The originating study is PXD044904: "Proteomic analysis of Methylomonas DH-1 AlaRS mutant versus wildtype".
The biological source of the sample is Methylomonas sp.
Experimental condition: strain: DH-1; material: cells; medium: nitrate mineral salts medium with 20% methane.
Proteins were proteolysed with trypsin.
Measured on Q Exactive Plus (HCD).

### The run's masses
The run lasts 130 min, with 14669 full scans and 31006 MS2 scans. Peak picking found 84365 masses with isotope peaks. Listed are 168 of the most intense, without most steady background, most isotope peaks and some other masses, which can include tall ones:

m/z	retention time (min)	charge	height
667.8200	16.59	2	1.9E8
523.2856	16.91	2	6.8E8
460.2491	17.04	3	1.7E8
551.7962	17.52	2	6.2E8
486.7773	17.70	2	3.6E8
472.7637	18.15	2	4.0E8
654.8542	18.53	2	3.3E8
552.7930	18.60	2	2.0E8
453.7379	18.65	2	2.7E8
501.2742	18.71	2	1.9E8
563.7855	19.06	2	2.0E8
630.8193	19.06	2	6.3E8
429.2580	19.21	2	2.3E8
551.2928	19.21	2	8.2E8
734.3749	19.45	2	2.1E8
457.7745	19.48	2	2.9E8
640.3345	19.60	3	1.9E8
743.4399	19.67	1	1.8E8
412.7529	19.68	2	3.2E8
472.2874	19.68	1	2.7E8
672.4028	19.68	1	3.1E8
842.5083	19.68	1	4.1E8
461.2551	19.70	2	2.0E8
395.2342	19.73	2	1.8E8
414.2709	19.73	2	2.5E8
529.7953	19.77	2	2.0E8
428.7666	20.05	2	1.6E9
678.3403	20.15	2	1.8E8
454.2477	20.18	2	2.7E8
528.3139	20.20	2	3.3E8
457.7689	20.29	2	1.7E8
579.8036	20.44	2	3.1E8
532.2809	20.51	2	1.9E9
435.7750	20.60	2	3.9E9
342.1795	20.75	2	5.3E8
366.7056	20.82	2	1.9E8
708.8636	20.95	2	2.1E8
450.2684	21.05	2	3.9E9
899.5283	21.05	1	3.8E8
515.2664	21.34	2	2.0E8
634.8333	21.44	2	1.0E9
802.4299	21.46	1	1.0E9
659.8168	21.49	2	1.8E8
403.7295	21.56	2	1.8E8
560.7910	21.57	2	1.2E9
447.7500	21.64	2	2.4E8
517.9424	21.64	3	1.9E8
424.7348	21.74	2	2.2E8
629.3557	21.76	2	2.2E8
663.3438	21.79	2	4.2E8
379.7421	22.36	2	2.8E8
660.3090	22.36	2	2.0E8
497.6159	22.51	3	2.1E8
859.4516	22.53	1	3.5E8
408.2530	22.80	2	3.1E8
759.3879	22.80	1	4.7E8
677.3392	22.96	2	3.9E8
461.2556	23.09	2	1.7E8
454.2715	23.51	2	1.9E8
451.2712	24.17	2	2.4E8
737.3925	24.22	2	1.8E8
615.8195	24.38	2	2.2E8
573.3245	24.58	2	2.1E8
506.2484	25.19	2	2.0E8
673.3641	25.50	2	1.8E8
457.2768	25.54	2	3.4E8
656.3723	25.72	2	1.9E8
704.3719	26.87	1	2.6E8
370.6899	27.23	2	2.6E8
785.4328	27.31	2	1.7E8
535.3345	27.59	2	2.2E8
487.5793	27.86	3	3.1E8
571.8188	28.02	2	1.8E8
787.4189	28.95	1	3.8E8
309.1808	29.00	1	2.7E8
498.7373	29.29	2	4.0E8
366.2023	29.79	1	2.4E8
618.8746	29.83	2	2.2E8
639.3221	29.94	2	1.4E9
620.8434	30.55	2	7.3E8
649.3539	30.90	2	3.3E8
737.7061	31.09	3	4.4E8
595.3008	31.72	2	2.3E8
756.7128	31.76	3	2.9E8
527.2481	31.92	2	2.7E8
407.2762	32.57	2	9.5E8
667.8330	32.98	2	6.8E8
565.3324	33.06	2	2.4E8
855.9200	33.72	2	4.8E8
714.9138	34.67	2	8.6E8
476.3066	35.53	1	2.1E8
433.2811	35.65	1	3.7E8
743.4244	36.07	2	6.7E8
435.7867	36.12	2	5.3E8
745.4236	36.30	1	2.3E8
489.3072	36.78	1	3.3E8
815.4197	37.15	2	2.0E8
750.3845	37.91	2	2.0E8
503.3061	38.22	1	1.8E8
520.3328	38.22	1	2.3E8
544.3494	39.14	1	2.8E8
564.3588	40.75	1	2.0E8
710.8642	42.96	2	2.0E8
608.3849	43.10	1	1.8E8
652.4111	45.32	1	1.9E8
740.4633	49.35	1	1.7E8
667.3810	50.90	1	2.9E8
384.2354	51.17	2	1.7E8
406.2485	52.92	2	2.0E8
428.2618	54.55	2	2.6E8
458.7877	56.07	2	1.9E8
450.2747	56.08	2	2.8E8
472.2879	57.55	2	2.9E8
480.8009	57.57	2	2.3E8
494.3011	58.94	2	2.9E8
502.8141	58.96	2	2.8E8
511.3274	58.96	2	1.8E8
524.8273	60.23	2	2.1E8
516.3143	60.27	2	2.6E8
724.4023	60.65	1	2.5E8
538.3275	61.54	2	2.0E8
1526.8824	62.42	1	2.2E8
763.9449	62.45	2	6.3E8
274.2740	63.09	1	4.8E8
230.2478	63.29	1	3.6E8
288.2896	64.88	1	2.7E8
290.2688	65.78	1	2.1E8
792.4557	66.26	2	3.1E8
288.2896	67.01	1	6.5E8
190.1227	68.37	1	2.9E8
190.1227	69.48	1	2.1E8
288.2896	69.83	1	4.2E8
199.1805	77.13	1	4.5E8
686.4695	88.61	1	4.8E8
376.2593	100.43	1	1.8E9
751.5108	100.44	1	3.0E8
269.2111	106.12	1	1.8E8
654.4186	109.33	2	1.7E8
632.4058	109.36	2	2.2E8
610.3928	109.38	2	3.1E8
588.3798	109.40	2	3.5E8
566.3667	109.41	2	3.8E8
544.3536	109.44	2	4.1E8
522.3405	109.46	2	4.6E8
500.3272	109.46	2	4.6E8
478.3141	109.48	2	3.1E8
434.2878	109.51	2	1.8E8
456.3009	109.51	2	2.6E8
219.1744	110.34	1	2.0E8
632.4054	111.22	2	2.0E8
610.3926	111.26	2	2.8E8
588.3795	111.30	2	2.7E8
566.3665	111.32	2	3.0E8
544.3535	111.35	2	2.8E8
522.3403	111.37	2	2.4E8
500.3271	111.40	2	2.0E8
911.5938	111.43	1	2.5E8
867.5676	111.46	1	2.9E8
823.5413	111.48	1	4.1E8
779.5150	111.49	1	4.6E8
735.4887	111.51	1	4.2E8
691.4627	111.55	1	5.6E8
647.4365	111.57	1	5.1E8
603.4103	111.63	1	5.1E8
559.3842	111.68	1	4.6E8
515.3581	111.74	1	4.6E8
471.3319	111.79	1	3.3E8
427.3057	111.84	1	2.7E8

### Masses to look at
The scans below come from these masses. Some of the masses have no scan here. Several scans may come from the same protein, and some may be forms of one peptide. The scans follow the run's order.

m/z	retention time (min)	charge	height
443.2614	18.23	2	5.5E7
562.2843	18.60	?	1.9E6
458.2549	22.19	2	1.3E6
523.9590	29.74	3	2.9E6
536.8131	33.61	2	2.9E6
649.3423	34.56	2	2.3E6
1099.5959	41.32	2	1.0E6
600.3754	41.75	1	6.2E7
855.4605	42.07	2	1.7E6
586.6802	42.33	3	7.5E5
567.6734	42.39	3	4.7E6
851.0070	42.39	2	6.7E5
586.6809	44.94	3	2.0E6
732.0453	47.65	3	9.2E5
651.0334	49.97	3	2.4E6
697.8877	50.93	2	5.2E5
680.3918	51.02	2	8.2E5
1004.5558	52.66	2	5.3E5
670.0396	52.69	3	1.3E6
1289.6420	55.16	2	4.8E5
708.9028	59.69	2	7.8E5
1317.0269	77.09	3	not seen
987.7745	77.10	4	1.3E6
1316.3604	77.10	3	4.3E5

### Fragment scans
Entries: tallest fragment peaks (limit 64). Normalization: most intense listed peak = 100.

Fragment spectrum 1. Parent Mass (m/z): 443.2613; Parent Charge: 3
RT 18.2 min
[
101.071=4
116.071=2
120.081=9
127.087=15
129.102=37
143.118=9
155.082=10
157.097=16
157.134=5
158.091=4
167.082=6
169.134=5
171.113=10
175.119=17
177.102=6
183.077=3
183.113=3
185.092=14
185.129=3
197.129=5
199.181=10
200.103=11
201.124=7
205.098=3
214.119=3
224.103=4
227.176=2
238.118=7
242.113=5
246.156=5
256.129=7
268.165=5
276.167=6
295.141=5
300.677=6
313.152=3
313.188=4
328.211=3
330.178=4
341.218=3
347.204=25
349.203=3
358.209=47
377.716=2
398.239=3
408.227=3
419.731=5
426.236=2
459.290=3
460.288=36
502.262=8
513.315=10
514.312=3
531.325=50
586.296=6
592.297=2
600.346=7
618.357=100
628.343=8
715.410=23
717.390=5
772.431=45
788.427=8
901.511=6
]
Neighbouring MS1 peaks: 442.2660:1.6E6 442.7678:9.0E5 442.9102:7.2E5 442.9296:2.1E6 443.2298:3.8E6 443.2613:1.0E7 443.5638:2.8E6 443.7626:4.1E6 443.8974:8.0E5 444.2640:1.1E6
Peak annotations:
- 175.119: y1
- 276.167: y2
- 502.262: y4
- 717.390: y6
- 788.427: y7
- 901.511: y8
- 227.176: b2
- 158.091: y1-NH3
- 199.181: a2
- 101.071: imm(Q)
Top hit: LLAQLASKPETR at M+1 - 70%
Protein: Amino acid adenylation domain-containing protein (A1356_02510, A0AA91D9R0, Methylomonas koyamae), if the peptide is right

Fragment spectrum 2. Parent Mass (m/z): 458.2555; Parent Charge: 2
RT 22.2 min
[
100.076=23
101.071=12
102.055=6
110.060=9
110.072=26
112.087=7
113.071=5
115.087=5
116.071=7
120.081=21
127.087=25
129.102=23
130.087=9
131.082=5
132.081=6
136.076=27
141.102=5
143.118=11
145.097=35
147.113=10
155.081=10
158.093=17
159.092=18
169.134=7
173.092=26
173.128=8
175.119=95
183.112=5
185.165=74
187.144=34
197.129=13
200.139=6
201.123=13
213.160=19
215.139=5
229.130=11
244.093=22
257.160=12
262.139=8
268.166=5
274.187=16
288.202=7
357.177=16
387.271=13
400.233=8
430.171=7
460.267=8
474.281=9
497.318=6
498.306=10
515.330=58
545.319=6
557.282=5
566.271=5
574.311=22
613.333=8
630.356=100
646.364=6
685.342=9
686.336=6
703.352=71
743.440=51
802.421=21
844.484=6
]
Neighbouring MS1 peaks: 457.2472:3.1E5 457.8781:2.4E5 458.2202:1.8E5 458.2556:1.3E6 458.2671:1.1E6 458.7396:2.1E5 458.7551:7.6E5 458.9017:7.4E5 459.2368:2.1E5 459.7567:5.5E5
Peak annotations:
- 175.119: y1
- 274.187: y2
- 460.267: y3
- 574.311: y4
- 703.352: y5
- 802.421: y6
- 213.160: b2
- 158.093: y1-NH3
- 257.160: y2-NH3
- 557.282: y4-NH3
- 685.342: y5-H2O
- 185.165: a2
- 430.171: internal-ENW
- 102.055: imm(E)
- 112.087: imm(R-NH3)
- 159.092: imm(W)
Top hit: LVENWVR - 98%
Protein: Carbon starvation protein A (A1355_22635, A0A177NW41, Methylomonas koyamae)

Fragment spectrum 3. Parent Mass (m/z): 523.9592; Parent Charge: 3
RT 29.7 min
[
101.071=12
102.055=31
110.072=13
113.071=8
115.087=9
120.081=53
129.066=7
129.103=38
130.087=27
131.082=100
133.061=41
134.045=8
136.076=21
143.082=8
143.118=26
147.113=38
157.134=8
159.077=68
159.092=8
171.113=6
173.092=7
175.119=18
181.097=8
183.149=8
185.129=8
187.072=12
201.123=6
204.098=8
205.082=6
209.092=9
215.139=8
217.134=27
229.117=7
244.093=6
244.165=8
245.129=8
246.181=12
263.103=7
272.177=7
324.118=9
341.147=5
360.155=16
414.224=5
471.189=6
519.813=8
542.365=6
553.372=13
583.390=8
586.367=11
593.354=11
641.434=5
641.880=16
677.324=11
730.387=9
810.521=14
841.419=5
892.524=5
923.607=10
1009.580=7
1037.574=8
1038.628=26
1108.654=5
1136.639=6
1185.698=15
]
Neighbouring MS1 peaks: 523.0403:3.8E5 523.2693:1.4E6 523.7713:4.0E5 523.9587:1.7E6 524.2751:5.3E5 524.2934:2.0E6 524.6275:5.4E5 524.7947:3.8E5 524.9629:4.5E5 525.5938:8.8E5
Peak annotations:
- 147.113: y1
- 246.181: y2
- 553.372: y5
- 810.521: y7
- 923.607: y8
- 1038.628: y9
- 1185.698: y10
- 593.354: y10++
- 641.880: y11++
- 159.077: b2
- 129.103: y1-H2O
- 130.087: y1-NH3
- 131.082: a2
- 201.123: internal-DL-CO
- 215.139: internal-LT
- 217.134: internal-PF-CO
- 229.117: internal-DL
- 245.129: internal-PF
- 263.103: internal-FD
- 360.155: internal-PFD
- 730.387: internal-PFDLTR
- 102.055: imm(E)
- 120.081: imm(F)
Top hit: SAEPFDLTRPPLVK - 99%
Protein: Amino acid adenylation domain-containing protein (A1356_02510, A0AA91D9R0, Methylomonas koyamae)

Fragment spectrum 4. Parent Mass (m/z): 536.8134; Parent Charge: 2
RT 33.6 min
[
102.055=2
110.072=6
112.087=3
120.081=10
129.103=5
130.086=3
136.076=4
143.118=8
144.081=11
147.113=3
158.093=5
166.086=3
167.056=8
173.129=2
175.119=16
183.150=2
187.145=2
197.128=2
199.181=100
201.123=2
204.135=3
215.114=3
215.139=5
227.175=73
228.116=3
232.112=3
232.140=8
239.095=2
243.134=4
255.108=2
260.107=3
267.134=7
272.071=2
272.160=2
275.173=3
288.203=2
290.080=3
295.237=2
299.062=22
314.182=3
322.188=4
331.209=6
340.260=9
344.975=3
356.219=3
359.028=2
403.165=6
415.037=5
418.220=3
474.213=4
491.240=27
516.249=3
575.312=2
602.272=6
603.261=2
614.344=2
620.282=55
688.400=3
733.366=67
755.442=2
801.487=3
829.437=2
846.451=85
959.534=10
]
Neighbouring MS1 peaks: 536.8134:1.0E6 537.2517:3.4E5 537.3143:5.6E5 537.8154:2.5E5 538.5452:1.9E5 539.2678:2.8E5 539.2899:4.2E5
Peak annotations:
- 175.119: y1
- 232.140: y2
- 331.209: y3
- 491.240: y4
- 620.282: y5
- 733.366: y6
- 846.451: y7
- 959.534: y8
- 227.175: b2
- 340.260: b3
- 158.093: y1-NH3
- 215.114: y2-NH3
- 314.182: y3-NH3
- 474.213: y4-NH3
- 602.272: y5-H2O
- 603.261: y5-NH3
- 199.181: a2
- 215.139: internal-LE-CO
- 232.112: internal-C[+57.0215]V-CO
- 243.134: internal-LE
- 260.107: internal-C[+57.0215]V
- 272.071: internal-EC[+57.0215]-H2O
- 290.080: internal-EC[+57.0215]
- 356.219: internal-LLE
- 403.165: internal-LEC[+57.0215]
- 516.249: internal-LLEC[+57.0215]
- 102.055: imm(E)
- 112.087: imm(R-NH3)
Top hit: LLLLEC[+57.0215]VGR - 99%
Protein: Amino acid adenylation domain-containing protein (A1356_02510, A0AA91D9R0, Methylomonas koyamae)

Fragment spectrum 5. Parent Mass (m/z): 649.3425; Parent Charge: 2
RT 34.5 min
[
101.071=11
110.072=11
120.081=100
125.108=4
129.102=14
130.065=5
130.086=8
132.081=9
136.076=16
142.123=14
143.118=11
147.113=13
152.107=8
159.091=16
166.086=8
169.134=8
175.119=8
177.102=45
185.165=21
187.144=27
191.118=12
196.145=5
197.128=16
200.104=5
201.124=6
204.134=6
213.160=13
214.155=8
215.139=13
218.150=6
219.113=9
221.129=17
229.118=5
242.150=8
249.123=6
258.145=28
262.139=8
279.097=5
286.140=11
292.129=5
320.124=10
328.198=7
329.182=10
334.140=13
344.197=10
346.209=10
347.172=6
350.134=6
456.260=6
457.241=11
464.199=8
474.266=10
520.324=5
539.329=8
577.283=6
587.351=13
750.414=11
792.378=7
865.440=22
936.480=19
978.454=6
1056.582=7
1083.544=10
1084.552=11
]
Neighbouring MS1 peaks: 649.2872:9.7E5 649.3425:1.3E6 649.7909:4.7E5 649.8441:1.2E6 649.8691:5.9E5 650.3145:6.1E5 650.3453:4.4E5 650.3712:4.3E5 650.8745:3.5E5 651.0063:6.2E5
Peak annotations:
- 147.113: y1
- 218.150: y2
- 346.209: y3
- 474.266: y4
- 587.351: y5
- 750.414: y6
- 865.440: y7
- 936.480: y8
- 1083.544: y9
- 215.139: b2
- 129.102: y1-H2O
- 130.086: y1-NH3
- 201.124: y2-NH3
- 328.198: y3-H2O
- 329.182: y3-NH3
- 456.260: y4-H2O
- 457.241: y4-NH3
- 197.128: b2-H2O
- 344.197: b3-H2O
- 187.144: a2
- 191.118: internal-FA-CO
- 200.104: internal-QA
- 214.155: internal-LQ-CO
- 219.113: internal-FA
- 221.129: internal-TF-CO
- 242.150: internal-LQ
- 249.123: internal-TF
- 279.097: internal-DY
- 334.140: internal-FAD
- 350.134: internal-ADY
- 101.071: imm(Q)
- 120.081: imm(F)
- 136.076: imm(Y)
- 1084.552: y9 isotope
Top hit: LTFADYLQQAK - 99%
Protein: Amino acid adenylation domain-containing protein (A1356_02510, A0AA91D9R0, Methylomonas koyamae)

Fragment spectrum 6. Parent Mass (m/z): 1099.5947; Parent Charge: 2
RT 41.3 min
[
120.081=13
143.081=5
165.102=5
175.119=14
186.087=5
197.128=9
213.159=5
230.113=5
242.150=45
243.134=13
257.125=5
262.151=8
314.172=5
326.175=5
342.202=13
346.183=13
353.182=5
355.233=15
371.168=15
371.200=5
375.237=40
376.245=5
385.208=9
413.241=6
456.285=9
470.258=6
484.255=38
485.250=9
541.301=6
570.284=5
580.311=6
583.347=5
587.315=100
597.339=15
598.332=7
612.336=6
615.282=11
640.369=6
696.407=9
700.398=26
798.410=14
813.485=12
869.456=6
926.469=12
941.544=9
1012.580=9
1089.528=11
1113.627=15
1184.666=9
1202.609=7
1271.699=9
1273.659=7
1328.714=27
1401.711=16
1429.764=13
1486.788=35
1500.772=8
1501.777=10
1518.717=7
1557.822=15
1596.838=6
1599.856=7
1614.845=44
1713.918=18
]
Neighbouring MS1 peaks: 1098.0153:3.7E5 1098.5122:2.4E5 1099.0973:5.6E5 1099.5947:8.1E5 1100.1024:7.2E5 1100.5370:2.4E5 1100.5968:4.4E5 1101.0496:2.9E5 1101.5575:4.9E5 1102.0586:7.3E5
Peak annotations:
- 175.119: y1
- 262.151: y2
- 375.237: y3
- 587.315: y5
- 700.398: y6
- 813.485: y7
- 941.544: y8
- 1012.580: y9
- 1113.627: y10
- 1184.666: y11
- 1271.699: y12
- 1328.714: y13
- 1429.764: y14
- 1486.788: y15
- 1557.822: y16
- 1614.845: y17
- 1713.918: y18
- 143.081: b2
- 242.150: b3
- 355.233: b4
- 583.347: b6
- 640.369: b7
- 570.284: y5-NH3
- 1596.838: y17-H2O
- 186.087: internal-GAG
- 213.159: internal-VL
- 230.113: internal-AGT
- 243.134: internal-LE
- 342.202: internal-VLE
- 413.241: internal-AVLE
Top hit: AAVLEVGAGTGSATAQLLPDLSR at M+1 - 99%
Protein: Amino acid adenylation domain-containing protein (A1356_02510, A0AA91D9R0, Methylomonas koyamae)

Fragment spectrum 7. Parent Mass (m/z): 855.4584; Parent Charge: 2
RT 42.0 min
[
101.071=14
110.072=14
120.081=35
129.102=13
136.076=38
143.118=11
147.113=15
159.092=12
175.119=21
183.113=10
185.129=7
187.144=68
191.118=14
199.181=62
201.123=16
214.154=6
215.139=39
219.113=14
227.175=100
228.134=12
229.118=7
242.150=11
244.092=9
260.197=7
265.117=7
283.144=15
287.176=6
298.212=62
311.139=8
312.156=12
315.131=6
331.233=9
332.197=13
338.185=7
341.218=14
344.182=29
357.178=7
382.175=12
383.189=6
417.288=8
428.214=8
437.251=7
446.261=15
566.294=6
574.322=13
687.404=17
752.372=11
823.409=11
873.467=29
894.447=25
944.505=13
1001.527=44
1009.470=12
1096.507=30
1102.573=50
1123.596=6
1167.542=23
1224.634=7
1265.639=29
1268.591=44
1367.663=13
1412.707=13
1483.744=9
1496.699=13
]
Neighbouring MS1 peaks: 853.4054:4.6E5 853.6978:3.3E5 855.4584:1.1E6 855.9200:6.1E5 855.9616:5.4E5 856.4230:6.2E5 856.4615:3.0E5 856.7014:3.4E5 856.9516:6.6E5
Peak annotations:
- 147.113: y1
- 260.197: y2
- 331.233: y3
- 446.261: y4
- 574.322: y5
- 687.404: y6
- 873.467: y8
- 944.505: y9
- 1001.527: y10
- 1102.573: y11
- 1265.639: y12
- 1412.707: y13
- 1483.744: y14
- 227.175: b2
- 298.212: b3
- 129.102: y1-H2O
- 199.181: a2
- 185.129: internal-LA
- 191.118: internal-AF-CO
- 214.154: internal-LQ-CO
- 219.113: internal-AF
- 242.150: internal-LQ
- 244.092: internal-QD
- 265.117: internal-YT
- 283.144: internal-FY-CO
- 311.139: internal-FY
- 315.131: internal-QDA
- 332.197: internal-LAF
- 357.178: internal-LQD
- 382.175: internal-AFY
- 428.214: internal-GELQ
- 101.071: imm(Q)
- 120.081: imm(F)
- 136.076: imm(Y)
Top hit: LLAFYTGAGELQDALK - 99%
Protein: Amino acid adenylation domain-containing protein (A1356_02510, A0AA91D9R0, Methylomonas koyamae)
Likely co-fragmented peptide: TIEVTASDAAWEVYR, charge 2, m/z 855.92; its peaks: y1 175.119, b2 215.139, y2 338.185, b3 344.182, y3 437.251, y4 566.294, y5 752.372, y6 823.409, y7 894.447, y8 1009.470, y9 1096.507, y10 1167.542, y11 1268.591, y12 1367.663, y13 1496.699

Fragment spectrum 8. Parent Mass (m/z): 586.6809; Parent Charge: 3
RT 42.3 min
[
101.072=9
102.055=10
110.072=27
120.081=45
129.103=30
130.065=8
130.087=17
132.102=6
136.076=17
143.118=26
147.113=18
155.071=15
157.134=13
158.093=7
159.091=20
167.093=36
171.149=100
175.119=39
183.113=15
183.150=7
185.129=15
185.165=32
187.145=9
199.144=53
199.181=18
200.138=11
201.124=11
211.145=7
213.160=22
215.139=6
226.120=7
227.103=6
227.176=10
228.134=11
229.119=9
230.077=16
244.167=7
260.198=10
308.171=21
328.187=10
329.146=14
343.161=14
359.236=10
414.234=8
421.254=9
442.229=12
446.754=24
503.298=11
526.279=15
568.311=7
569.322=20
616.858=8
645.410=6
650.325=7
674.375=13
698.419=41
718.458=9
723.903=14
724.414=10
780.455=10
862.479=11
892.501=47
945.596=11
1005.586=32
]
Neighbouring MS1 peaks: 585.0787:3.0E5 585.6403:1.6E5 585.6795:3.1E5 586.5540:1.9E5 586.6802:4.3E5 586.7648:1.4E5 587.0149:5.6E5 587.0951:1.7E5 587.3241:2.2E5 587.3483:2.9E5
Peak annotations:
- 175.119: y1
- 359.236: y3
- 698.419: y6
- 892.501: y7
- 446.754: y7++
- 1005.586: y8
- 503.298: y8++
- 616.858: y10++
- 674.375: y11++
- 723.903: y12++
- 780.455: y13++
- 199.144: b2
- 158.093: y1-NH3
- 568.311: y5-NH3
- 171.149: a2
- 328.187: internal-IVD
- 329.146: internal-VDN
- 343.161: internal-DNI
- 421.254: internal-ILH[+57.0215]
- 442.229: internal-IVDN
- 102.055: imm(E)
- 110.072: imm(H)
Top hit: VVIVDNILH[+57.0215]LPELAR - 90%
Protein: Amino acid adenylation domain-containing protein (A1356_02510, A0AA91D9R0, Methylomonas koyamae)

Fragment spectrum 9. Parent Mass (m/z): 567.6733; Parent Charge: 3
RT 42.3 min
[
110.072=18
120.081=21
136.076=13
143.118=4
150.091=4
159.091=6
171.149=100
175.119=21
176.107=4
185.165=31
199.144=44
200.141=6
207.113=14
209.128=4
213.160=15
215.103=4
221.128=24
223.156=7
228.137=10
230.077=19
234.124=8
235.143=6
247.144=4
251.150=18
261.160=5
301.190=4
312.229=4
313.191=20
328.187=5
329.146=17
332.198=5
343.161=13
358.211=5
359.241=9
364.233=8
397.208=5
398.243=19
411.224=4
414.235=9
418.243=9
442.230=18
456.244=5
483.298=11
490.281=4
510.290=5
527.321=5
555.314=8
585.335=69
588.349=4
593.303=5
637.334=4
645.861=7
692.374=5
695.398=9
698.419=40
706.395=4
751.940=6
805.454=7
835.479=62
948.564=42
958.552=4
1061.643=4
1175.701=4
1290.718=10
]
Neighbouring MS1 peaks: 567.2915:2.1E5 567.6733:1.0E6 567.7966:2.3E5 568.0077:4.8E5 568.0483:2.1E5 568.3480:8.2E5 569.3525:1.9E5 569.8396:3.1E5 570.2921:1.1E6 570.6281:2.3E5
Compared with scan 8, this peptide measures about 57.02 Da lighter. Recurring here: that scan's b2, y1, y3 and y6. Moved by the same mass, divided by the ion's charge: scan 8's y7 to 835.479, y7++ to 418.243, y8 to 948.564, y10++ to 588.349, y11++ to 645.861.
Peak annotations:
- 175.119: y1
- 359.241: y3
- 585.335: y5
- 698.419: y6
- 835.479: y7
- 418.243: y7++
- 948.564: y8
- 1061.643: y9
- 1175.701: y10
- 588.349: y10++
- 1290.718: y11
- 645.861: y11++
- 695.398: y12++
- 751.940: y13++
- 199.144: b2
- 312.229: b3
- 171.149: a2
- 185.165: internal-VI-CO
- 213.160: internal-VI
- 215.103: internal-VD
- 223.156: internal-LH-CO
- 230.077: internal-DN
- 251.150: internal-LH
- 328.187: internal-IVD
- 329.146: internal-VDN
- 343.161: internal-DNI
- 364.233: internal-ILH
- 411.224: internal-PELA
- 442.230: internal-IVDN
- 456.244: internal-DNIL
- 110.072: imm(H)
Top hit: VVIVDNILHLPELAR - 99%
Protein: Amino acid adenylation domain-containing protein (A1356_02510, A0AA91D9R0, Methylomonas koyamae)

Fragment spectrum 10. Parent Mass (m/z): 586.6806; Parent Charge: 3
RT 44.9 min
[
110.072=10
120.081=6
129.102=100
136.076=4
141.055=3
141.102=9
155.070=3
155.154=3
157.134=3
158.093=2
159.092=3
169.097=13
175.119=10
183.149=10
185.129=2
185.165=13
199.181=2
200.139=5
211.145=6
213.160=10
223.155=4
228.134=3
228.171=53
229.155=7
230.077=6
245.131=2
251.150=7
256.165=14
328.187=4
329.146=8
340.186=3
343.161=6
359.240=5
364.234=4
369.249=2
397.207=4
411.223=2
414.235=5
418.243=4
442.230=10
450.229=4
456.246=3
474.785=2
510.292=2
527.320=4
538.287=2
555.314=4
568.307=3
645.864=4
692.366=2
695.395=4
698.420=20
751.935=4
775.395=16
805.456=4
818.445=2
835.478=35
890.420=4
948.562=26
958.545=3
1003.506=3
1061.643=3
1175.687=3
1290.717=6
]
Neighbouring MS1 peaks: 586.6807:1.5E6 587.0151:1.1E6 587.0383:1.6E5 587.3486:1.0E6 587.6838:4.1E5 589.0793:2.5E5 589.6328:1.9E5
Same precursor as scan 8, but 3 min later. A modification may sit on another residue here, which would move the fragments between the two sites. Shared peaks include that scan's y1, y3 and y6.
Peak annotations:
- 175.119: y1
- 359.240: y3
- 698.420: y6
- 835.478: y7
- 418.243: y7++
- 948.562: y8
- 474.785: y8++
- 1061.643: y9
- 1175.687: y10
- 1290.717: y11
- 645.864: y11++
- 695.395: y12++
- 751.935: y13++
- 256.165: b2
- 369.249: b3
- 158.093: y1-NH3
- 568.307: y5-NH3
- 818.445: y7-NH3
- 129.102: a1
- 228.171: a2
- 157.134: internal-LA-CO
- 183.149: internal-LP-CO
- 185.129: internal-LA
- 185.165: internal-VI-CO
- 200.139: internal-NI-CO
- 211.145: internal-LP
- 213.160: internal-VI
- 223.155: internal-LH-CO
- 228.134: internal-NI
- 230.077: internal-DN
- 251.150: internal-LH
- 328.187: internal-IVD
- 329.146: internal-VDN
- 340.186: internal-LPE
- 343.161: internal-DNI
- 364.234: internal-ILH
- 411.223: internal-PELA
- 442.230: internal-IVDN
- 456.246: internal-DNIL
- 110.072: imm(H)
Top hit: [+57.0215]-VVIVDNILHLPELAR - 65%
Protein: Amino acid adenylation domain-containing protein (A1356_02510, A0AA91D9R0, Methylomonas koyamae), if the peptide is right

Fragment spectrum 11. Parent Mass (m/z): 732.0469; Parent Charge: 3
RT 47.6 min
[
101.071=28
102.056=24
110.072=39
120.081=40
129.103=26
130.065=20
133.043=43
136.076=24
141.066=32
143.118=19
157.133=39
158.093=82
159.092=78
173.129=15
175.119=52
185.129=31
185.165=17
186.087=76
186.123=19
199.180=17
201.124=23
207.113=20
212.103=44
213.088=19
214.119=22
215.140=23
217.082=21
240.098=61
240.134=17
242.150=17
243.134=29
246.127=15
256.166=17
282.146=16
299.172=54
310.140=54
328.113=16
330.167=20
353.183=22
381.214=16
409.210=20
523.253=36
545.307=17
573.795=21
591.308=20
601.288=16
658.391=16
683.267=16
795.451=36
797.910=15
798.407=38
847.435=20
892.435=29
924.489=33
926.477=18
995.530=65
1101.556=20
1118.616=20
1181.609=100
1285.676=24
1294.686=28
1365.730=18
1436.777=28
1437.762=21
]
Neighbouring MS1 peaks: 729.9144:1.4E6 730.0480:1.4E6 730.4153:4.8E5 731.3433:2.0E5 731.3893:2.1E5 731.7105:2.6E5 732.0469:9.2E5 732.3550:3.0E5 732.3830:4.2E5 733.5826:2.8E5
Peak annotations:
- 175.119: y1
- 545.307: y4
- 658.391: y5
- 795.451: y6
- 924.489: y7
- 995.530: y8
- 1181.609: y9
- 591.308: y9++
- 1294.686: y10
- 1365.730: y11
- 1436.777: y12
- 186.087: b2
- 299.172: b3
- 282.146: b3-NH3
- 158.093: a2
- 256.166: internal-IAA
- 330.167: internal-LES
- 101.071: imm(Q)
- 102.056: imm(E)
- 110.072: imm(H)
- 159.092: imm(W)
Top hit: NALESEIAAIWAEHLQLER at M+1 - 99%
Protein: Amino acid adenylation domain-containing protein (A1356_02510, A0AA91D9R0, Methylomonas koyamae)

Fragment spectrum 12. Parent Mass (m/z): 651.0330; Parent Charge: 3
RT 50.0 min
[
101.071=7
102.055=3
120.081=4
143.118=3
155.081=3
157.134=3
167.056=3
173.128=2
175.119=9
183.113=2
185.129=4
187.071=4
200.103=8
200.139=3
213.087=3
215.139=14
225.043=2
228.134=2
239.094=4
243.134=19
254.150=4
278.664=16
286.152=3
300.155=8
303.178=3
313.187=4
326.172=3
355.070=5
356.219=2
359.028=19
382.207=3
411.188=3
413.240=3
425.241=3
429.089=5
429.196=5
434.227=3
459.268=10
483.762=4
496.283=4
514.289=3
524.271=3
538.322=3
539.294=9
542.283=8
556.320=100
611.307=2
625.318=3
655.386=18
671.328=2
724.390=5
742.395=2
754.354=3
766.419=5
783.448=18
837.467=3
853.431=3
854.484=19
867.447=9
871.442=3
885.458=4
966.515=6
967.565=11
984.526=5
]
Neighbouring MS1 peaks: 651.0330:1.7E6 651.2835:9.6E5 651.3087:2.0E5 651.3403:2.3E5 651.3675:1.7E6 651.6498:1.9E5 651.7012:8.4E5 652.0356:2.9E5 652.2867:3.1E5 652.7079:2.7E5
Peak annotations:
- 175.119: y1
- 303.178: y2
- 459.268: y4
- 556.320: y5
- 278.664: y5++
- 655.386: y6
- 783.448: y7
- 854.484: y8
- 967.565: y9
- 243.134: b2
- 356.219: b3
- 413.240: b4
- 542.283: b5
- 885.458: b8
- 984.526: b9
- 286.152: y2-NH3
- 539.294: y5-NH3
- 766.419: y7-NH3
- 524.271: b5-H2O
- 867.447: b8-H2O
- 966.515: b9-H2O
- 215.139: a2
- 514.289: a5
- 155.081: internal-PG
- 157.134: internal-LA-CO
- 185.129: internal-LA
- 187.071: internal-GE
- 200.103: internal-AQ
- 200.139: internal-QV-CO
- 228.134: internal-QV
- 254.150: internal-VPG
- 300.155: internal-ELG
- 313.187: internal-LAQ
- 382.207: internal-QVPG
- 429.196: internal-ELGE
- 101.071: imm(Q)
- 102.055: imm(E)
Top hit: IELGEIETVLAQVPGVQR - 99%
Protein: Amino acid adenylation domain-containing protein (A1356_02510, A0AA91D9R0, Methylomonas koyamae)

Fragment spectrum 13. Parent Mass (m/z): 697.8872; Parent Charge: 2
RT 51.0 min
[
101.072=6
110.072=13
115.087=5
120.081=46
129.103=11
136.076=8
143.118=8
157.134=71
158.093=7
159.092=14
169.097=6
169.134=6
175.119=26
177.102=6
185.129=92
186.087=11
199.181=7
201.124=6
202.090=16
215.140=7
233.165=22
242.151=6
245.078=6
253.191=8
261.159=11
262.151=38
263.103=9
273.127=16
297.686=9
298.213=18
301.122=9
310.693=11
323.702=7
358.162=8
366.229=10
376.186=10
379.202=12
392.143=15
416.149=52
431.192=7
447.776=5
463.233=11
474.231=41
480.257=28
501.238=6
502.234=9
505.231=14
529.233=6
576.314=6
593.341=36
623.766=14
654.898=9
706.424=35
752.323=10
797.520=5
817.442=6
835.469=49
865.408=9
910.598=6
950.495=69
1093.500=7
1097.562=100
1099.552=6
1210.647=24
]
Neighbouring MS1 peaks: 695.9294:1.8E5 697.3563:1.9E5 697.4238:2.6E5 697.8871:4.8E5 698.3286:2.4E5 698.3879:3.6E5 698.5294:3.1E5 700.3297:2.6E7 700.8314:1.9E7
Peak annotations:
- 175.119: y1
- 480.257: y4
- 593.341: y5
- 706.424: y6
- 835.469: y7
- 950.495: y8
- 1097.562: y9
- 1210.647: y10
- 185.129: b2
- 298.213: b3
- 158.093: y1-NH3
- 463.233: y4-NH3
- 576.314: y5-NH3
- 157.134: a2
- 215.140: internal-IT
- 233.165: internal-IF-CO
- 245.078: internal-DE
- 261.159: internal-IF
- 263.103: internal-FD
- 358.162: internal-DEI
- 376.186: internal-IFD
- 392.143: internal-FDE
- 505.231: internal-IFDE
- 120.081: imm(F)
Top hit: ALIFDEIITGFR - 99%
Protein: Amino acid adenylation domain-containing protein (A1356_02510, A0AA91D9R0, Methylomonas koyamae)

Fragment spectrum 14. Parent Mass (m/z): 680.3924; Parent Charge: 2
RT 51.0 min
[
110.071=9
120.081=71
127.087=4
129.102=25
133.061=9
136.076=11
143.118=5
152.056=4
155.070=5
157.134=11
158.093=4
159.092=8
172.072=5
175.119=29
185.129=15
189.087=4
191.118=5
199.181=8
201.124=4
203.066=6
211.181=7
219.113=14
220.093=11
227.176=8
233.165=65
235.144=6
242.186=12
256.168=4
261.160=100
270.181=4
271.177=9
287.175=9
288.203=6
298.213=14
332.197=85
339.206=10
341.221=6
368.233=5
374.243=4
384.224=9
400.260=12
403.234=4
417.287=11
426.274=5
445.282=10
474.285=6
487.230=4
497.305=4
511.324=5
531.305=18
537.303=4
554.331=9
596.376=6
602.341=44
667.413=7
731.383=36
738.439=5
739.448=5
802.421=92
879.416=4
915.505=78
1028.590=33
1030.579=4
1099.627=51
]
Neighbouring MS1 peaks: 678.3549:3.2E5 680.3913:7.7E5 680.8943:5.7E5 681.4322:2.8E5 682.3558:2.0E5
Peak annotations:
- 175.119: y1
- 288.203: y2
- 474.285: y3
- 531.305: y4
- 602.341: y5
- 731.383: y6
- 802.421: y7
- 915.505: y8
- 1028.590: y9
- 1099.627: y10
- 261.160: b2
- 332.197: b3
- 445.282: b4
- 158.093: y1-NH3
- 271.177: y2-NH3
- 233.165: a2
- 417.287: a4
- 157.134: internal-AL-CO
- 185.129: internal-AL
- 191.118: internal-FA-CO
- 199.181: internal-LL-CO
- 219.113: internal-FA
- 227.176: internal-LL
- 298.213: internal-ALL
- 120.081: imm(F)
- 159.092: imm(W)
Top hit: LFALLAEAGWLR - 99%
Protein: Amino acid adenylation domain-containing protein (A1356_02510, A0AA91D9R0, Methylomonas koyamae)

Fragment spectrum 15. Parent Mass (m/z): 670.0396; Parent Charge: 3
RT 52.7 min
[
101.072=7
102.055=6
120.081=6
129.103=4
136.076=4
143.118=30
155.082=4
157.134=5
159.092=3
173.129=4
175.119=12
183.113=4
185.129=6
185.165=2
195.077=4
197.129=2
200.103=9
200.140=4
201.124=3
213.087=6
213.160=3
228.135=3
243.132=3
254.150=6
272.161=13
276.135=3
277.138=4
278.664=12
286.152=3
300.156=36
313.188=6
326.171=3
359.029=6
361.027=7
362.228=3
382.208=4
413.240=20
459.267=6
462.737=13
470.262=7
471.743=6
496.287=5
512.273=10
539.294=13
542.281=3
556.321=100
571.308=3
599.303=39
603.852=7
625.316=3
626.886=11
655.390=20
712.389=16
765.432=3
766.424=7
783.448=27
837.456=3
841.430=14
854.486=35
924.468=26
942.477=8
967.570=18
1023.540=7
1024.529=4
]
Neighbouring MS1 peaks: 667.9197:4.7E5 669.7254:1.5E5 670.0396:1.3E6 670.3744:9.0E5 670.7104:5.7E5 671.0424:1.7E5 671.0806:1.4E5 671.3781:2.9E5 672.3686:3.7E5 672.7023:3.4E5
Against scan 12, the neutral mass is about 57.02 Da heavier. Shared peaks include scan 12's y1, y4, y5, y5++, y6, y7, y8 and y9. Shifted by that mass: that scan's b2 to 300.156, b3 to 413.240, b4 to 470.262, b5 to 599.303, b8 to 942.477.
Peak annotations:
- 175.119: y1
- 459.267: y4
- 556.321: y5
- 278.664: y5++
- 655.390: y6
- 783.448: y7
- 854.486: y8
- 967.570: y9
- 300.156: b2
- 413.240: b3
- 470.262: b4
- 599.303: b5
- 712.389: b6
- 841.430: b7
- 942.477: b8
- 286.152: y2-NH3
- 539.294: y5-NH3
- 766.424: y7-NH3
- 837.456: y8-NH3
- 924.468: b8-H2O
- 1023.540: b9-H2O
- 143.118: a1
- 272.161: a2
- 571.308: a5
- 155.082: internal-PG
- 157.134: internal-LA-CO
- 173.129: internal-TV-CO
- 183.113: internal-TV-H2O
- 185.129: internal-LA
- 185.165: internal-VL-CO
- 197.129: internal-VP
- 200.103: internal-AQ
- 200.140: internal-QV-CO
- 201.124: internal-TV
- 213.160: internal-VL
- 228.135: internal-QV
- 243.132: internal-EL
- 254.150: internal-VPG
- 313.188: internal-LAQ
- 382.208: internal-QVPG
- 101.072: imm(Q)
- 102.055: imm(E)
Top hit: [+57.0215]-IELGEIETVLAQVPGVQR - 75%
Protein: Amino acid adenylation domain-containing protein (A1356_02510, A0AA91D9R0, Methylomonas koyamae), if the peptide is right

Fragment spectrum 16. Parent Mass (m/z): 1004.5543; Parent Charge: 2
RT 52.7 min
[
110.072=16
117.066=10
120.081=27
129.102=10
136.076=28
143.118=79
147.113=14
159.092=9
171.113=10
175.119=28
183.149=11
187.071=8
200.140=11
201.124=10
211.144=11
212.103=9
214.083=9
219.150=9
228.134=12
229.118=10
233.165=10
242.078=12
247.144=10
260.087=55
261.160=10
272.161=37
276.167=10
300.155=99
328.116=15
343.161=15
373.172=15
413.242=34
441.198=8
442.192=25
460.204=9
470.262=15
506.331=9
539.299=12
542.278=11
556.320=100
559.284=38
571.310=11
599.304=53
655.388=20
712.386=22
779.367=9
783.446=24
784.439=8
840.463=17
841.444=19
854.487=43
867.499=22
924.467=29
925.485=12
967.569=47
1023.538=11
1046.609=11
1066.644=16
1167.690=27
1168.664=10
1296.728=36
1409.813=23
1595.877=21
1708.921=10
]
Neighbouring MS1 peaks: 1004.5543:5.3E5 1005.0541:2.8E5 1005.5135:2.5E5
Relative to scan 12, the neutral mass is about 57.02 Da heavier. Recurring here: scan 12's y1, y5, y6, y7, y8 and y9. Moved by the same mass: that scan's b2 to 300.155, b3 to 413.242, b4 to 470.262, b5 to 599.304.
Peak annotations:
- 175.119: y1
- 556.320: y5
- 655.388: y6
- 783.446: y7
- 854.487: y8
- 967.569: y9
- 1066.644: y10
- 1167.690: y11
- 1296.728: y12
- 1409.813: y13
- 1595.877: y15
- 171.113: b1
- 300.155: b2
- 413.242: b3
- 470.262: b4
- 599.304: b5
- 712.386: b6
- 539.299: y5-NH3
- 924.467: b8-H2O
- 1023.538: b9-H2O
- 143.118: a1
- 272.161: a2
- 571.310: a5
- 187.071: internal-GE
- 200.140: internal-QV-CO
- 201.124: internal-TV
- 228.134: internal-QV
Top hit: [+57.0215]-IELGEIETVLAQVPGVQR - 90%
Protein: Amino acid adenylation domain-containing protein (A1356_02510, A0AA91D9R0, Methylomonas koyamae)

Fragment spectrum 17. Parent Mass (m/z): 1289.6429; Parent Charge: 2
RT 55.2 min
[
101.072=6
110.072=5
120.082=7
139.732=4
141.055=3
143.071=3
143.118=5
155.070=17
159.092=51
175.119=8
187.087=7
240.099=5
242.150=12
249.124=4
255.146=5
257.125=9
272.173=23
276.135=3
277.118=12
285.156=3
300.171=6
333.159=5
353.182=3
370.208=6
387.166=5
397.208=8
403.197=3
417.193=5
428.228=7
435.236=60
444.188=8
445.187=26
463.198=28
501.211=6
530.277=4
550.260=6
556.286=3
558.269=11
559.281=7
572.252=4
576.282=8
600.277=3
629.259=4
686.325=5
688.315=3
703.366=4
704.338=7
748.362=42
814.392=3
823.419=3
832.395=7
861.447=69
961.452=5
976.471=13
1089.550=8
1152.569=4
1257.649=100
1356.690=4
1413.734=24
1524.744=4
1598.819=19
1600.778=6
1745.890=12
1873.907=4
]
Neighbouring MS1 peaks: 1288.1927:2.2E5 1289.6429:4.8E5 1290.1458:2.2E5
Peak annotations:
- 175.119: y1
- 272.173: y2
- 435.236: y3
- 550.260: y4
- 748.362: y6
- 861.447: y7
- 976.471: y8
- 1089.550: y9
- 1257.649: y11
- 1413.734: y13
- 1598.819: y15
- 1745.890: y16
- 277.118: b2
- 463.198: b3
- 576.282: b4
- 704.338: b5
- 832.395: b6
- 255.146: y2-NH3
- 445.187: b3-H2O
- 558.269: b4-H2O
- 686.325: b5-H2O
- 814.392: b6-H2O
- 961.452: b7-H2O
- 249.124: a2
- 242.150: internal-LQ
- 257.125: internal-QQ
- 276.135: internal-QF
- 285.156: internal-QGV
- 300.171: internal-WL
- 370.208: internal-LQQ
- 397.208: internal-PALD
- 428.228: internal-WLQ
- 556.286: internal-WLQQ
- 101.072: imm(Q)
- 120.082: imm(F)
- 159.092: imm(W)
Top hit: EFWLQQFGQGVPALDLPTDYPR at M+1 - 99%
Protein: Amino acid adenylation domain-containing protein (A1356_02510, A0AA91D9R0, Methylomonas koyamae)

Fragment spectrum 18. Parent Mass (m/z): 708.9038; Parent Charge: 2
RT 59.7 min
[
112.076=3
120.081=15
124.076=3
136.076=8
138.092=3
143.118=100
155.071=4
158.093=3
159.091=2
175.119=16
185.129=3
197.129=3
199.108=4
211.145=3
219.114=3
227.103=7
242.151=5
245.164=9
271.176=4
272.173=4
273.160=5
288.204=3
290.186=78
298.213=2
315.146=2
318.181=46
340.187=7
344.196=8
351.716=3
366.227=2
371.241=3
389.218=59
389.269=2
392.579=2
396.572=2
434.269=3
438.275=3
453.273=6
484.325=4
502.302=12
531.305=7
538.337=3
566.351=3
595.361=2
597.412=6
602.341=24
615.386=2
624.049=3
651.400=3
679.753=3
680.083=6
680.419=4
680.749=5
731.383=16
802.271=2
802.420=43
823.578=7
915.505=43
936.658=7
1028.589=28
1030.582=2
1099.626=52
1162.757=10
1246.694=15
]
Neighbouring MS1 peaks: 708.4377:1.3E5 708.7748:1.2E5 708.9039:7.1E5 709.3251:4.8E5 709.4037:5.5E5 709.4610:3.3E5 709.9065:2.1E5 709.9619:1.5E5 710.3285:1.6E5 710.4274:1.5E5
Against scan 14, this peptide measures about 57.02 Da heavier. Recurring here: that scan's y2, y4, y5, y6, y7, y8, y9 and y10. Moved by the same mass: that scan's b2 to 318.181, b3 to 389.218, b4 to 502.302.
Peak annotations:
- 175.119: y1
- 288.204: y2
- 531.305: y4
- 602.341: y5
- 731.383: y6
- 802.420: y7
- 915.505: y8
- 1028.589: y9
- 1099.626: y10
- 1246.694: y11
- 318.181: b2
- 389.218: b3
- 502.302: b4
- 615.386: b5
- 158.093: y1-NH3
- 271.176: y2-NH3
- 143.118: a1
- 290.186: a2
- 185.129: internal-AL
- 219.114: internal-FA
- 298.213: internal-ALL
- 315.146: internal-AGW
- 120.081: imm(F)
- 159.091: imm(W)
Top hit: [+57.0215]-LFALLAEAGWLR - 85%
Protein: Amino acid adenylation domain-containing protein (A1356_02510, A0AA91D9R0, Methylomonas koyamae)

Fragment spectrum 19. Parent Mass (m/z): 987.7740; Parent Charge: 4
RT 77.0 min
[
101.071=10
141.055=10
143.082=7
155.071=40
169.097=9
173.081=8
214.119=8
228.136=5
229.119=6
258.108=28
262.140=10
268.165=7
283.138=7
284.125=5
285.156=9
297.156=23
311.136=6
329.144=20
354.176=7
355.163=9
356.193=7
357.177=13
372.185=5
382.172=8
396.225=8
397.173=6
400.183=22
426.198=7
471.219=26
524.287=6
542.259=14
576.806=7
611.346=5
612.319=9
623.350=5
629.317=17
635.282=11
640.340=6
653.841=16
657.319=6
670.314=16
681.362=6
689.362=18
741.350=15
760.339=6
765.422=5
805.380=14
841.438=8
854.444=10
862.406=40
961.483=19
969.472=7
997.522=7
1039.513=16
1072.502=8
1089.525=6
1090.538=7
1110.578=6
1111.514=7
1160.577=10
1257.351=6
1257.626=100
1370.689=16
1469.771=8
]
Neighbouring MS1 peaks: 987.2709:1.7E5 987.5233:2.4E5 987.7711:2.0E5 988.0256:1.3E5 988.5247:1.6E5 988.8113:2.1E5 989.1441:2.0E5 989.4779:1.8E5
Peak annotations:
- 262.140: y2
- 635.282: y5
- 805.380: y7
- 862.406: y8
- 961.483: y9
- 1089.525: y10
- 1160.577: y11
- 1257.626: y12
- 629.317: y12++
- 1370.689: y13
- 1469.771: y14
- 258.108: b3
- 329.144: b4
- 400.183: b5
- 471.219: b6
- 542.259: b7
- 670.314: b8
- 741.350: b9
- 854.444: b10
- 1039.513: b12
- 1072.502: y10-NH3
- 311.136: b4-H2O
- 382.172: b5-H2O
- 372.185: a5
- 143.082: internal-AA
- 169.097: internal-PA
- 214.119: internal-NV
- 228.136: internal-LN
- 229.119: internal-DL
- 285.156: internal-QVG
- 297.156: internal-PAQ
- 356.193: internal-AQVG
- 357.177: internal-LQD
- 396.225: internal-PAQV
- 101.071: imm(Q)
- 1090.538: y10 isotope
Top hit: ADAAAAAQALNALATALAAQTLQDLQVLPAQVGGLC[+57.0215]NVDK at M+2 - 90%
Protein: Amino acid adenylation domain-containing protein (A1356_02510, A0AA91D9R0, Methylomonas koyamae)

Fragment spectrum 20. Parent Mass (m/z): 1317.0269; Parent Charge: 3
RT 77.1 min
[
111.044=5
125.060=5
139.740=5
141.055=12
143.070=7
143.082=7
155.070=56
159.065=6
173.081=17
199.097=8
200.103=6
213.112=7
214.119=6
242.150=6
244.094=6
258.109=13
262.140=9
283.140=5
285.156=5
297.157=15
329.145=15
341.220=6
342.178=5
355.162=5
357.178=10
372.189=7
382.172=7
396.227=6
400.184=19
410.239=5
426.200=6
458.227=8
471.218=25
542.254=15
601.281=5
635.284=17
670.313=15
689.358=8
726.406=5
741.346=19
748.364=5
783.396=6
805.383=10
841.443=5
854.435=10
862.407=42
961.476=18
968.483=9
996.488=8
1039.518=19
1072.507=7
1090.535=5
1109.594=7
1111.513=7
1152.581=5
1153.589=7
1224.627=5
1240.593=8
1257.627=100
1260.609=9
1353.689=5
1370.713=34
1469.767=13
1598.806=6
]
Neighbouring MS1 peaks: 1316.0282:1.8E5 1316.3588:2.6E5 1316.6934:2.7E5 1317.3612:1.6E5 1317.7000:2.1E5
Peak annotations:
- 262.140: y2
- 635.284: y5
- 748.364: y6
- 805.383: y7
- 862.407: y8
- 961.476: y9
- 1257.627: y12
- 1370.713: y13
- 1469.767: y14
- 1598.806: y15
- 258.109: b3
- 329.145: b4
- 400.184: b5
- 471.218: b6
- 542.254: b7
- 670.313: b8
- 741.346: b9
- 854.435: b10
- 968.483: b11
- 1039.518: b12
- 1152.581: b13
- 458.227: y4-NH3
- 1072.507: y10-NH3
- 1240.593: y12-NH3
- 1353.689: y13-NH3
- 382.172: b5-H2O
- 372.189: a5
- 143.082: internal-AA
- 200.103: internal-AQ
- 214.119: internal-NV
- 242.150: internal-LQ
- 244.094: internal-QD
- 285.156: internal-QVG
- 297.157: internal-PAQ
- 342.178: internal-AAAQ
- 357.178: internal-LQD
- 410.239: internal-LPAQ
- 1153.589: b13 isotope
Top hit: ADAAAAAQALNALATALAAQTLQDLQ[+0.9840]VLPAQVGGLC[+57.0215]NVDK at M+2 - 50% or ADAAAAAQALNALATALAAQTLQDLQVLPAQVGGLC[+57.0215]NVDK at M+3 - 20% or ADAAAAAQALNALATALAAQ[+0.9840]TLQDLQVLPAQVGGLC[+57.0215]NVDK at M+2 - 10% or ADAAAAAQALNALATALAAQTLQ[+0.9840]DLQVLPAQVGGLC[+57.0215]NVDK at M+2 - 10%
A deamidated peptide is hard to tell from a heavier isotope of the unmodified one.
Protein: Amino acid adenylation domain-containing protein (A1356_02510, A0AA91D9R0, Methylomonas koyamae)

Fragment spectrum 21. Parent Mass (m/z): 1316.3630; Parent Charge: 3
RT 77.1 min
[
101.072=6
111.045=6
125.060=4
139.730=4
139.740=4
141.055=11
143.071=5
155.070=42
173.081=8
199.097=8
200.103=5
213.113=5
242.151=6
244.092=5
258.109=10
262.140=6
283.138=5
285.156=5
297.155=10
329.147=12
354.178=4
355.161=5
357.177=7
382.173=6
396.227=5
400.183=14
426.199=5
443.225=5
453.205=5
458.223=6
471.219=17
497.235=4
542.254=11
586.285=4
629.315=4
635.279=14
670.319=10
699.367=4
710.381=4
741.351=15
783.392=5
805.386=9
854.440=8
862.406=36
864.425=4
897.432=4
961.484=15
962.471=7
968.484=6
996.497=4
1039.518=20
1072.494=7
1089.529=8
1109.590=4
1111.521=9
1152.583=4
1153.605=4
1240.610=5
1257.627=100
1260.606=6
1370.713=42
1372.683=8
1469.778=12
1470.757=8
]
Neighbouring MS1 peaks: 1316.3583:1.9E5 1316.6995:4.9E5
Peak annotations:
- 262.140: y2
- 635.279: y5
- 805.386: y7
- 862.406: y8
- 961.484: y9
- 1089.529: y10
- 1257.627: y12
- 629.315: y12++
- 1370.713: y13
- 1469.778: y14
- 258.109: b3
- 329.147: b4
- 400.183: b5
- 471.219: b6
- 542.254: b7
- 670.319: b8
- 741.351: b9
- 854.440: b10
- 968.484: b11
- 1039.518: b12
- 1152.583: b13
- 458.223: y4-NH3
- 1072.494: y10-NH3
- 1240.610: y12-NH3
- 382.173: b5-H2O
- 453.205: b6-H2O
- 443.225: a6
- 200.103: internal-AQ
- 242.151: internal-LQ
- 244.092: internal-QD
- 285.156: internal-QVG
- 297.155: internal-PAQ
- 357.177: internal-LQD
- 396.227: internal-PAQV
- 101.072: imm(Q)
Top hit: ADAAAAAQALNALATALAAQTLQDLQVLPAQVGGLC[+57.0215]NVDK at M+1 - 98%
Protein: Amino acid adenylation domain-containing protein (A1356_02510, A0AA91D9R0, Methylomonas koyamae)

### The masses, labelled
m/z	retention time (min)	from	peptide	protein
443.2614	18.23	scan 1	LLAQLASKPETR at M+1 (uncertain)	Amino acid adenylation domain-containing protein (A0AA91D9R0), if the peptide is right
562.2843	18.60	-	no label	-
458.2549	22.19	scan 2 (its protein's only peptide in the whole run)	LVENWVR	Carbon starvation protein A (A0A177NW41) (rests on one peptide)
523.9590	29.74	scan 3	SAEPFDLTRPPLVK	Amino acid adenylation domain-containing protein (A0AA91D9R0)
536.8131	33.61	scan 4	LLLLEC[+57.0215]VGR	Amino acid adenylation domain-containing protein (A0AA91D9R0)
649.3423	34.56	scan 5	LTFADYLQQAK	Amino acid adenylation domain-containing protein (A0AA91D9R0)
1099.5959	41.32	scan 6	AAVLEVGAGTGSATAQLLPDLSR at M+1	Amino acid adenylation domain-containing protein (A0AA91D9R0)
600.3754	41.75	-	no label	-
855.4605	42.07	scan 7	LLAFYTGAGELQDALK	Amino acid adenylation domain-containing protein (A0AA91D9R0)
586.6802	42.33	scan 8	VVIVDNILH[+57.0215]LPELAR	Amino acid adenylation domain-containing protein (A0AA91D9R0)
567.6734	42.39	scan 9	VVIVDNILHLPELAR	Amino acid adenylation domain-containing protein (A0AA91D9R0)
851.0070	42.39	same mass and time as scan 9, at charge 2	VVIVDNILHLPELAR	Amino acid adenylation domain-containing protein (A0AA91D9R0)
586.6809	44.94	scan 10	[+57.0215]-VVIVDNILHLPELAR (uncertain)	Amino acid adenylation domain-containing protein (A0AA91D9R0), if the peptide is right
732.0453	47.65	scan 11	NALESEIAAIWAEHLQLER at M+1	Amino acid adenylation domain-containing protein (A0AA91D9R0)
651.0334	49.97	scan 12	IELGEIETVLAQVPGVQR	Amino acid adenylation domain-containing protein (A0AA91D9R0)
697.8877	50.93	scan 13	ALIFDEIITGFR	Amino acid adenylation domain-containing protein (A0AA91D9R0)
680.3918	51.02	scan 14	LFALLAEAGWLR	Amino acid adenylation domain-containing protein (A0AA91D9R0)
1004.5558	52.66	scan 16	[+57.0215]-IELGEIETVLAQVPGVQR	Amino acid adenylation domain-containing protein (A0AA91D9R0)
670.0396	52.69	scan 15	[+57.0215]-IELGEIETVLAQVPGVQR (uncertain)	Amino acid adenylation domain-containing protein (A0AA91D9R0), if the peptide is right
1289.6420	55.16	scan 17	EFWLQQFGQGVPALDLPTDYPR at M+1	Amino acid adenylation domain-containing protein (A0AA91D9R0)
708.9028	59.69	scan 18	[+57.0215]-LFALLAEAGWLR	Amino acid adenylation domain-containing protein (A0AA91D9R0)
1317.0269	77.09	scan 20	ADAAAAAQALNALATALAAQTLQDLQ[+0.9840]VLPAQVGGLC[+57.0215]NVDK at M+2 (uncertain)	Amino acid adenylation domain-containing protein (A0AA91D9R0)
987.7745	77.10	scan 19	ADAAAAAQALNALATALAAQTLQDLQVLPAQVGGLC[+57.0215]NVDK at M+2	Amino acid adenylation domain-containing protein (A0AA91D9R0)
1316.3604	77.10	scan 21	ADAAAAAQALNALATALAAQTLQDLQVLPAQVGGLC[+57.0215]NVDK at M+1	Amino acid adenylation domain-containing protein (A0AA91D9R0)

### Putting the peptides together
- Scans 3, 4, 5, 6, 7, 8, 9, 11, 12, 13, 14, 16, 17, 18, 19, 20 and 21: 12 peptides of Amino acid adenylation domain-containing protein (A1356_02510, A0AA91D9R0, Methylomonas koyamae). These scans cover residues 2099-2110, 2318-2357, 2375-2386, 2483-2505, 2586-2594, 2763-2776, 2847-2868, 2958-2968, 3316-3330, 3506-3523, 3537-3552 and 3608-3626 of its 3704 residues. Scans 1, 10 and 15 may belong here too.